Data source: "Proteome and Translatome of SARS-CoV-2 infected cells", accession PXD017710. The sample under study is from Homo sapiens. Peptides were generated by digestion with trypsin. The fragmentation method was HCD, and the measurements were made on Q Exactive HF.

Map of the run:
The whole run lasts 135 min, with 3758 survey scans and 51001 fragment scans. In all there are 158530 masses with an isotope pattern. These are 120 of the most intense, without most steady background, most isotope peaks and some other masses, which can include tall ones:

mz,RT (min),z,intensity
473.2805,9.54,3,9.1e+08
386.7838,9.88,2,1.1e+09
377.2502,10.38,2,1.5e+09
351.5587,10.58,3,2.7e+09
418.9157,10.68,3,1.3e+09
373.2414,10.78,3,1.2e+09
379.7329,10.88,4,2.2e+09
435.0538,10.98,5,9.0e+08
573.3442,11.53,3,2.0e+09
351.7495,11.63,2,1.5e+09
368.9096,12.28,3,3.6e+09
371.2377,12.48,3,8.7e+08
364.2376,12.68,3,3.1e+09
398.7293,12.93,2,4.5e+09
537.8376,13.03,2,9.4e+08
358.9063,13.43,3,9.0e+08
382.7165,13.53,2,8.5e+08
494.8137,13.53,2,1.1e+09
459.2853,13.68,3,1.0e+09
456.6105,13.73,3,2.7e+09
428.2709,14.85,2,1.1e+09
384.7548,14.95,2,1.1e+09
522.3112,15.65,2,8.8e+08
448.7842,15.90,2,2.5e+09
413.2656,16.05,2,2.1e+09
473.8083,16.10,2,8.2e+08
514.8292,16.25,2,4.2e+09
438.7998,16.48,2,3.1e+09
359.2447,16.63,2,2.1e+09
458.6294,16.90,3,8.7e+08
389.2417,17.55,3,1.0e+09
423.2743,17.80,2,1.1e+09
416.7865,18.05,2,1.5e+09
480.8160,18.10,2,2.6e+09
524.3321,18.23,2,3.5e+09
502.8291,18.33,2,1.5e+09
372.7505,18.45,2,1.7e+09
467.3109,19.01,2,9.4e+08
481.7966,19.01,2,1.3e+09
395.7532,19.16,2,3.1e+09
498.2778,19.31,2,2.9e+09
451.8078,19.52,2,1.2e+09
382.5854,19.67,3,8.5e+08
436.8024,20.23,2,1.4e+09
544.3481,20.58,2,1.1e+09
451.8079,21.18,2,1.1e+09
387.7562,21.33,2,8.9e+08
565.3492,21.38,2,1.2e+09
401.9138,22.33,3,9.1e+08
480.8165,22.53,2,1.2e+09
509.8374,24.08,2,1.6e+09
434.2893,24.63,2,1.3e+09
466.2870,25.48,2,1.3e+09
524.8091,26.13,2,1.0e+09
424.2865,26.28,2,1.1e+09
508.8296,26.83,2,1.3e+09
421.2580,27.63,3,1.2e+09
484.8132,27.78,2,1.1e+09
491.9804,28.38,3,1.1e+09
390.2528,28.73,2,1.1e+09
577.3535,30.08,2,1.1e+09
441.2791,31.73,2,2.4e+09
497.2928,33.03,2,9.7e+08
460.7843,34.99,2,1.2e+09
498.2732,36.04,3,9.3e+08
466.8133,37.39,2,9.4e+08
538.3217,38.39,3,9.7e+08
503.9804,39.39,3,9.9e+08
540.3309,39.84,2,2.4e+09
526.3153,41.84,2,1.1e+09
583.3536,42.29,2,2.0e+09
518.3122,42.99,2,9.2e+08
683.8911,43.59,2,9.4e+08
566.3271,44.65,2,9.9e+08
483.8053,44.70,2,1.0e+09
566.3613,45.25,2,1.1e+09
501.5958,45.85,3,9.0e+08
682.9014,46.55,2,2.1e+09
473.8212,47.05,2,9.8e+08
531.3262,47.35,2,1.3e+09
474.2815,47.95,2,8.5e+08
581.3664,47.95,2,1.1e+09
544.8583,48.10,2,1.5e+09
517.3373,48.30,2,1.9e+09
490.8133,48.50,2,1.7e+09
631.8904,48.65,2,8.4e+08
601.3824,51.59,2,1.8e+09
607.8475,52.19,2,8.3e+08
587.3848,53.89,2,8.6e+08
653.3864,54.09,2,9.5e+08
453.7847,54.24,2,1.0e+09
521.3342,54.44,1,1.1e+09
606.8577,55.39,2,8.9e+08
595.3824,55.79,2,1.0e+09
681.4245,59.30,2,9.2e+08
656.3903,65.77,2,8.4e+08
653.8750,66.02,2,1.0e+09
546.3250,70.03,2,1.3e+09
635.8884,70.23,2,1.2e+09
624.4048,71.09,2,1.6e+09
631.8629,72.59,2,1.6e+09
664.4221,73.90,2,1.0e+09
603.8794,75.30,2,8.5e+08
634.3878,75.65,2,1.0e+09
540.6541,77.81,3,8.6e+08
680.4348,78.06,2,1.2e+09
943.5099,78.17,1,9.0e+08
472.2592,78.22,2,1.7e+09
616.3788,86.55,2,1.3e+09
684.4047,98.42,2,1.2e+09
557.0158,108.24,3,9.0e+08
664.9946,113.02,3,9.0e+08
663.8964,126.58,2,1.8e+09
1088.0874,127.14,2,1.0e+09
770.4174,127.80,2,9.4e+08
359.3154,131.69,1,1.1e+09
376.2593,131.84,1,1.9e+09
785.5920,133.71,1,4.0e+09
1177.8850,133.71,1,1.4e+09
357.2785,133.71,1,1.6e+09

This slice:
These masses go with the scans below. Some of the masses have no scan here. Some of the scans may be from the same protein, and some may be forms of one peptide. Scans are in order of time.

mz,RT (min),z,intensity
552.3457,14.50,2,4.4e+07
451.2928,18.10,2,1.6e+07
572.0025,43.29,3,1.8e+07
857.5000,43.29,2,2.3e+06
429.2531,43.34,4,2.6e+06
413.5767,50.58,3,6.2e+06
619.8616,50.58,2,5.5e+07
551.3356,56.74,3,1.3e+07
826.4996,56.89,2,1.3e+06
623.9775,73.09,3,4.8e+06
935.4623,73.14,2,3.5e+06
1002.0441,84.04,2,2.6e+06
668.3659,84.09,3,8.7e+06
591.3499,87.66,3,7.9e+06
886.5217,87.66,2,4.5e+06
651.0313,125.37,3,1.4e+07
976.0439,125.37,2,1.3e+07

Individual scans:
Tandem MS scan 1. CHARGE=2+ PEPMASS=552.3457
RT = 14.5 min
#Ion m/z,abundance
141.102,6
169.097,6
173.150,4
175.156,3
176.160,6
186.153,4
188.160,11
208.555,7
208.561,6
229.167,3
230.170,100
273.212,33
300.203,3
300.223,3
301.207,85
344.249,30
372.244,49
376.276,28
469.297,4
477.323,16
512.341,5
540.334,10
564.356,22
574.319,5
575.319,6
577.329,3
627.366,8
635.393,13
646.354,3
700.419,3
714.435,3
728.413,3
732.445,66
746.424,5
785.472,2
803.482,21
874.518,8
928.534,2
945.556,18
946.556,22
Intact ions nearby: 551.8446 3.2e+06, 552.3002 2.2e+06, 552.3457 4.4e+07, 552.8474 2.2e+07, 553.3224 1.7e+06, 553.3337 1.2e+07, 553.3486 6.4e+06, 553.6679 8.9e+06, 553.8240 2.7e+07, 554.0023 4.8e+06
Top hit: [+229.1629]-AAPASTK[+229.1629] (prob. 99%)
Identified fragments:
m/z 141.102: int AP-CO
m/z 169.097: int AP
m/z 230.170: cleaved tag
m/z 273.212: a1
m/z 301.207: b1
m/z 344.249: a2
m/z 372.244: b2
m/z 376.276: y1
m/z 469.297: b3
m/z 477.323: y2
m/z 512.341: a4
m/z 540.334: b4
m/z 564.356: y3
m/z 627.366: b5
m/z 635.393: y4
m/z 700.419: a6
m/z 714.435: y5-H2O
m/z 728.413: b6
m/z 732.445: y5
m/z 785.472: y6-H2O
m/z 803.482: y6

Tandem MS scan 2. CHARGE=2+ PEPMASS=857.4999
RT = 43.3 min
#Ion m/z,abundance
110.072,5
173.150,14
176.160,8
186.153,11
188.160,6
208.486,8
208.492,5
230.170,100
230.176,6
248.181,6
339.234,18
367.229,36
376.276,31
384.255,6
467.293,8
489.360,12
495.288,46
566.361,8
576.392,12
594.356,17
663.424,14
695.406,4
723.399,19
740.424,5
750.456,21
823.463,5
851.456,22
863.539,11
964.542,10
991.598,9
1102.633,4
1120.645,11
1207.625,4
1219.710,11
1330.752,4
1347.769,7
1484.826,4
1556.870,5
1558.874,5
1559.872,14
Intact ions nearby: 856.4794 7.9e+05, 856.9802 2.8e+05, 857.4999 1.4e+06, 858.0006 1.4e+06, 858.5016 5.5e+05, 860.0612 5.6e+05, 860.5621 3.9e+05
Top hit: [+229.1629]-HQVEQLSSSLK[+229.1629] (prob. 99%)
Identified fragments:
m/z 110.072: imm. H
m/z 230.170: cleaved tag
m/z 339.234: a1
m/z 367.229: b1
m/z 376.276: y1
m/z 467.293: a2
m/z 489.360: y2
m/z 495.288: b2
m/z 566.361: a3
m/z 576.392: y3
m/z 594.356: b3
m/z 663.424: y4
m/z 695.406: a4
m/z 723.399: b4
m/z 750.456: y5
m/z 823.463: a5
m/z 851.456: b5
m/z 863.539: y6
m/z 964.542: b6
m/z 991.598: y7
m/z 1102.633: y8-H2O
m/z 1120.645: y8
m/z 1207.625: b9-H2O
m/z 1219.710: y9
m/z 1330.752: y10-NH3
m/z 1347.769: y10

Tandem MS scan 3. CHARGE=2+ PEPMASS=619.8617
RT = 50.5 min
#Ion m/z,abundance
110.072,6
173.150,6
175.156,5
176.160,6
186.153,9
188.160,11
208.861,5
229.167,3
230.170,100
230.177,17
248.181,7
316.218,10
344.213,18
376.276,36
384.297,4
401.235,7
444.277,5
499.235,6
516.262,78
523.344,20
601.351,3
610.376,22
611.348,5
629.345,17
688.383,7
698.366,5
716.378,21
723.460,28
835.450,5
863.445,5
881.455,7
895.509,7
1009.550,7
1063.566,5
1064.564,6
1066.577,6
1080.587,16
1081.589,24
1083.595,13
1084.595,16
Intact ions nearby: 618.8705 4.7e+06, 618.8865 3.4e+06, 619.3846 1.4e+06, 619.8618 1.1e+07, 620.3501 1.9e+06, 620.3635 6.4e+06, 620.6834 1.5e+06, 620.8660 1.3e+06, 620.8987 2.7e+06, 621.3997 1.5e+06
Top hit: [+229.1629]-NGDLSFK[+229.1629] (prob. 99%)
Identified fragments:
m/z 230.170: cleaved tag
m/z 316.218: a1
m/z 344.213: b1
m/z 376.276: y1
m/z 401.235: b2
m/z 499.235: b3-NH3
m/z 516.262: b3
m/z 523.344: y2
m/z 601.351: a4
m/z 610.376: y3
m/z 611.348: precursor-NH3++
m/z 629.345: b4
m/z 688.383: a5
m/z 698.366: b5-H2O
m/z 716.378: b5
m/z 723.460: y4
m/z 835.450: a6
m/z 863.445: b6
m/z 895.509: y6

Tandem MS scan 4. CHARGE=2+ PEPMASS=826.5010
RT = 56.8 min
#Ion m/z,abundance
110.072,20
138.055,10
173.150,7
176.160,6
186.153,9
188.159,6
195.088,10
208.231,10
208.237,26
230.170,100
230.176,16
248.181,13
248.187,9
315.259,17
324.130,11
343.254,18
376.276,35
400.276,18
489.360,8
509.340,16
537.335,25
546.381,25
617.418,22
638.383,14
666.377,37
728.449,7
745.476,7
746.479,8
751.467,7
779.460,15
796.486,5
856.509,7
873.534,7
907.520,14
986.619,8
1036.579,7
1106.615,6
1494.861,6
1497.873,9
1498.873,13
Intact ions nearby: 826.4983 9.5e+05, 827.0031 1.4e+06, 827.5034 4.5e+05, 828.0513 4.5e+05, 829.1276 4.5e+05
Top hit: [+229.1629]-LGHELQQAGLK[+229.1629] (prob. 99%)
Identified fragments:
m/z 110.072: imm. H
m/z 195.088: int GH
m/z 230.170: cleaved tag
m/z 315.259: a1
m/z 324.130: int GHE
m/z 343.254: b1
m/z 376.276: y1
m/z 400.276: b2
m/z 489.360: y2
m/z 509.340: a3
m/z 537.335: b3
m/z 546.381: y3
m/z 617.418: y4
m/z 638.383: a4
m/z 666.377: b4
m/z 728.449: y5-NH3
m/z 745.476: y5
m/z 751.467: a5
m/z 779.460: b5
m/z 856.509: y6-NH3
m/z 873.534: y6
m/z 907.520: b6
m/z 986.619: y7
m/z 1106.615: b8

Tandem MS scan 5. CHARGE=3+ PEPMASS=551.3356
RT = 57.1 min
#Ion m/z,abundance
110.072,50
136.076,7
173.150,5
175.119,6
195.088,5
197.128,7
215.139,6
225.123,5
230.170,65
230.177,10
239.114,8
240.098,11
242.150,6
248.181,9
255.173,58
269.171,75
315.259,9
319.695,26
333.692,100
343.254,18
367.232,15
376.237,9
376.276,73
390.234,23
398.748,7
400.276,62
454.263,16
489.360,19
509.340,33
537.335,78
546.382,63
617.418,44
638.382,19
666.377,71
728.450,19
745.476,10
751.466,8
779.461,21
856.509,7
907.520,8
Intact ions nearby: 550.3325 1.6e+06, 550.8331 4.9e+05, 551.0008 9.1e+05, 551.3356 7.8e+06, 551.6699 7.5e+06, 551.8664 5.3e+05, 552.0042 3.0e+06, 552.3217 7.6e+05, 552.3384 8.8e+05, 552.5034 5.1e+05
Same neutral mass as scan 4, in a different charge state and at about the same time. The peaks in common include that scan's b4, b5, b6, y1, y2, y3, y4 and y5.
Top hit: [+229.1629]-LGHELQQAGLK[+229.1629] (prob. 99%)
Identified fragments:
m/z 110.072: imm. H
m/z 195.088: int GH
m/z 230.170: cleaved tag
m/z 242.150: int LQ
m/z 269.171: b3++
m/z 315.259: a1
m/z 333.692: b4++
m/z 343.254: b1
m/z 376.276: y1
m/z 390.234: b5++
m/z 400.276: b2
m/z 454.263: b6++
m/z 489.360: y2
m/z 509.340: a3
m/z 537.335: b3
m/z 546.382: y3
m/z 617.418: y4
m/z 638.382: a4
m/z 666.377: b4
m/z 728.450: y5-NH3
m/z 745.476: y5
m/z 751.466: a5
m/z 779.461: b5
m/z 856.509: y6-NH3
m/z 907.520: b6

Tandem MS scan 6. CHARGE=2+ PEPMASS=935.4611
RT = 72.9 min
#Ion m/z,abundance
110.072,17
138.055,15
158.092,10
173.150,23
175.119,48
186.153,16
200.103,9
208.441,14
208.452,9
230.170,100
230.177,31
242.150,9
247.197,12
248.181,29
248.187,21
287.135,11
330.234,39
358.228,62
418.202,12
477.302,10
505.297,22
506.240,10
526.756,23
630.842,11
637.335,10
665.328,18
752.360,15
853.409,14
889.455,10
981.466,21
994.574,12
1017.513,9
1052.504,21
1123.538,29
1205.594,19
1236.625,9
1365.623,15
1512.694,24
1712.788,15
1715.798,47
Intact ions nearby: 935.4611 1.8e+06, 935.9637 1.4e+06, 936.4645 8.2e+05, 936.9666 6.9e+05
Top hit: [+229.1629]-QFC[+57.0215]STQAALQAMER (prob. 99%)
Identified fragments:
m/z 158.092: y1-NH3
m/z 175.119: y1
m/z 200.103: int QA
m/z 230.170: cleaved tag
m/z 242.150: int LQ
m/z 287.135: y2-NH3
m/z 330.234: a1
m/z 358.228: b1
m/z 477.302: a2
m/z 505.297: b2
m/z 506.240: y4
m/z 637.335: a3
m/z 665.328: b3
m/z 752.360: b4
m/z 853.409: b5
m/z 889.455: y8
m/z 981.466: b6
m/z 1017.513: y9
m/z 1052.504: b7
m/z 1123.538: b8
m/z 1205.594: y11
m/z 1236.625: b9
m/z 1365.623: y12
m/z 1512.694: y13

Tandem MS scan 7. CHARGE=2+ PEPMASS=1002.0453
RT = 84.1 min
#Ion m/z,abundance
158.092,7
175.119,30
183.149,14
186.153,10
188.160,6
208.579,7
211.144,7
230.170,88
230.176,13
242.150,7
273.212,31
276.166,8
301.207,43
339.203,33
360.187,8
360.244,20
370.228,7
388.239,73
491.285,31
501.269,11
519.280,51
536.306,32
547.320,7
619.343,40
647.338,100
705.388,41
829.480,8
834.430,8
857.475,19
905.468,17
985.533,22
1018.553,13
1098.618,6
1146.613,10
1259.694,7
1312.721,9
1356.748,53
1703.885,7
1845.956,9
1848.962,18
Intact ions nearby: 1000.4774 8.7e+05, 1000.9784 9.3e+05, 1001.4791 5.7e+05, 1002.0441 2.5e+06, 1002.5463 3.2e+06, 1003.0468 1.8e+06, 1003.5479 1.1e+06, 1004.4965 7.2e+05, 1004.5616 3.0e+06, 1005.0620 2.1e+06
Top hit: [+229.1629]-ASMQPIQIAEGTGITTR (prob. 99%)
Identified fragments:
m/z 158.092: y1-NH3
m/z 175.119: y1
m/z 183.149: int PI-CO
m/z 211.144: int PI
m/z 230.170: cleaved tag
m/z 242.150: int IQ
m/z 273.212: a1
m/z 276.166: y2
m/z 301.207: b1
m/z 339.203: int QPI
m/z 360.187: y3-NH3
m/z 360.244: a2
m/z 370.228: b2-H2O
m/z 388.239: b2
m/z 491.285: a3
m/z 501.269: b3-H2O
m/z 519.280: b3
m/z 547.320: y5
m/z 619.343: a4
m/z 647.338: b4
m/z 705.388: y7
m/z 829.480: a6
m/z 834.430: y8
m/z 857.475: b6
m/z 905.468: y9
m/z 985.533: b7
m/z 1018.553: y10
m/z 1098.618: b8
m/z 1146.613: y11
m/z 1259.694: y12
m/z 1356.748: y13

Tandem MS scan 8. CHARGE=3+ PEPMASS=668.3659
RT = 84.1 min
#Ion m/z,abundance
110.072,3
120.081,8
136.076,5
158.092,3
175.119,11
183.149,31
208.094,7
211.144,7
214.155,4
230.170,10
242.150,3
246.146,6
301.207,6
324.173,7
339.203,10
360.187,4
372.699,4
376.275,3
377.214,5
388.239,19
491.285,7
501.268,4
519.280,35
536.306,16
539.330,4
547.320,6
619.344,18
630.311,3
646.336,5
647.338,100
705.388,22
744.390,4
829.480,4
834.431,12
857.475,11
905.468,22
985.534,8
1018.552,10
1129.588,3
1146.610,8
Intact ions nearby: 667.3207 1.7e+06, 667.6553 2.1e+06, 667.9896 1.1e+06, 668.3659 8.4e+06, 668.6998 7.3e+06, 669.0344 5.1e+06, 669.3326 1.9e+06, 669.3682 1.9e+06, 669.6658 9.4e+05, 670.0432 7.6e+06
Same neutral mass as scan 7, at another charge and at about the same time. The peaks in common include that scan's b7, y1, y5, y7, y8, y9, y10 and y11.
Top hit: [+229.1629]-ASMQPIQIAEGTGITTR (prob. 99%)
Identified fragments:
m/z 158.092: y1-NH3
m/z 175.119: y1
m/z 183.149: int PI-CO
m/z 211.144: int PI
m/z 214.155: int IQ-CO
m/z 230.170: cleaved tag
m/z 242.150: int IQ
m/z 301.207: b1
m/z 339.203: int QPI
m/z 360.187: y3-NH3
m/z 377.214: y3
m/z 388.239: b2
m/z 491.285: a3
m/z 501.268: b3-H2O
m/z 519.280: b3
m/z 547.320: y5
m/z 619.344: a4
m/z 630.311: b4-NH3
m/z 647.338: b4
m/z 705.388: y7
m/z 744.390: b5
m/z 829.480: a6
m/z 834.431: y8
m/z 857.475: b6
m/z 905.468: y9
m/z 985.534: b7
m/z 1018.552: y10
m/z 1129.588: y11-NH3
m/z 1146.610: y11

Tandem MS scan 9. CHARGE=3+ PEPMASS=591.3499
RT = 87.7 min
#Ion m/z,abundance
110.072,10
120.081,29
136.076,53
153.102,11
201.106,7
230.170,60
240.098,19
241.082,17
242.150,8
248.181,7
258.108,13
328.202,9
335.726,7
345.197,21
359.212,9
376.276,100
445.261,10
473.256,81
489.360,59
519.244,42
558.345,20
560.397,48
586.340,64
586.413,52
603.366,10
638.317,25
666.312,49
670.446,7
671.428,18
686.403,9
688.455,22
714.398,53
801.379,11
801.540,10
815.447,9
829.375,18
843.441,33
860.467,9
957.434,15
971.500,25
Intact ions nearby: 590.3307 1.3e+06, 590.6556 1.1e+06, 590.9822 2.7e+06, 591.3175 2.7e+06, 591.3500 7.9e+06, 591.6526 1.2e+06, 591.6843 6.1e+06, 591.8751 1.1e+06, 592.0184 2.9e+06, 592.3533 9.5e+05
Top hit: [+229.1629]-DQLQEQLQALK[+229.1629] (prob. 99%)
Identified fragments:
m/z 230.170: cleaved tag
m/z 240.098: int QE-H2O
m/z 242.150: int QL
m/z 258.108: int QE
m/z 345.197: b1
m/z 376.276: y1
m/z 445.261: a2
m/z 473.256: b2
m/z 489.360: y2
m/z 558.345: a3
m/z 560.397: y3
m/z 586.340: b3
m/z 670.446: y4-H2O
m/z 671.428: y4-NH3
m/z 686.403: a4
m/z 688.455: y4
m/z 714.398: b4
m/z 801.540: y5
m/z 815.447: a5
m/z 843.441: b5
m/z 971.500: b6

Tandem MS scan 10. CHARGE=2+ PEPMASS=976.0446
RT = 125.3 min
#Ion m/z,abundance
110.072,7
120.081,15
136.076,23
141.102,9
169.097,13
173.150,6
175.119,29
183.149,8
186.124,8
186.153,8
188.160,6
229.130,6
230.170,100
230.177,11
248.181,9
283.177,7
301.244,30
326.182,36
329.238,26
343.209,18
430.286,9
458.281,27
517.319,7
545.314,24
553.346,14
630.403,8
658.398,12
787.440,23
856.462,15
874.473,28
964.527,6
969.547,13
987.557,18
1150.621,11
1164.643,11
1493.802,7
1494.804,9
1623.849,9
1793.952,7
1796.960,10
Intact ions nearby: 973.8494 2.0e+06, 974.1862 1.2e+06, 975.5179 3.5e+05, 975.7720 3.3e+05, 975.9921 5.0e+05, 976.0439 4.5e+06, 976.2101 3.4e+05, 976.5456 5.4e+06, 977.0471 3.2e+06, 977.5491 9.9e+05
Top hit: [+229.1629]-VESLESLYFTPIPAR (prob. 99%)
Identified fragments:
m/z 120.081: imm. F
m/z 136.076: imm. Y
m/z 141.102: int PA-CO
m/z 169.097: int PA
m/z 175.119: y1
m/z 229.130: y2-NH3
m/z 230.170: cleaved tag
m/z 301.244: a1
m/z 326.182: y3-NH3
m/z 329.238: b1
m/z 343.209: y3
m/z 430.286: a2
m/z 458.281: b2
m/z 517.319: a3
m/z 545.314: b3
m/z 553.346: y5
m/z 630.403: a4
m/z 658.398: b4
m/z 787.440: b5
m/z 856.462: b6-H2O
m/z 874.473: b6
m/z 964.527: y8
m/z 969.547: b7-H2O
m/z 987.557: b7
m/z 1150.621: b8
m/z 1164.643: y10
m/z 1493.802: y13
m/z 1494.804: y13 13C

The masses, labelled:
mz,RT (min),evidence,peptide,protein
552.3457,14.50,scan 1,[+229.1629]-AAPASTK[+229.1629],NUMA1
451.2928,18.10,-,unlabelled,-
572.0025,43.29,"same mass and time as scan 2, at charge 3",[+229.1629]-HQVEQLSSSLK[+229.1629],NUMA1
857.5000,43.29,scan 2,[+229.1629]-HQVEQLSSSLK[+229.1629],NUMA1
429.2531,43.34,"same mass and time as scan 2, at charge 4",[+229.1629]-HQVEQLSSSLK[+229.1629],NUMA1
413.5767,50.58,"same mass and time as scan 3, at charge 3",[+229.1629]-NGDLSFK[+229.1629],NUMA1 (or a close relative)
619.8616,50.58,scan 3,[+229.1629]-NGDLSFK[+229.1629],NUMA1 (or a close relative)
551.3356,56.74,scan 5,[+229.1629]-LGHELQQAGLK[+229.1629],NUMA1
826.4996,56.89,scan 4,[+229.1629]-LGHELQQAGLK[+229.1629],NUMA1
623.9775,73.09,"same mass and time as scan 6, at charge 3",[+229.1629]-QFC[+57.0215]STQAALQAMER,NUMA1
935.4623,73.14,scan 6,[+229.1629]-QFC[+57.0215]STQAALQAMER,NUMA1
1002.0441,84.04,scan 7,[+229.1629]-ASMQPIQIAEGTGITTR,NUMA1
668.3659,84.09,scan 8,[+229.1629]-ASMQPIQIAEGTGITTR,NUMA1
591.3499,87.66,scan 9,[+229.1629]-DQLQEQLQALK[+229.1629],NUMA1
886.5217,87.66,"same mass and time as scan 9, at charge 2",[+229.1629]-DQLQEQLQALK[+229.1629],NUMA1
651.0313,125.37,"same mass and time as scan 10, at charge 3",[+229.1629]-VESLESLYFTPIPAR,NUMA1
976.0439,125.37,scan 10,[+229.1629]-VESLESLYFTPIPAR,NUMA1

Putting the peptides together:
- Scans 1, 2, 3, 4, 5, 6, 7, 8, 9 and 10: 8 peptides of Nuclear mitotic apparatus protein 1 (NUMA1, Q14980). These scans cover residues 320-326, 551-561, 698-708, 959-972, 1655-1665, 1767-1781, 1968-1984 and 2034-2040 of its 2115 residues. 1 of the peptides could also come from a close relative.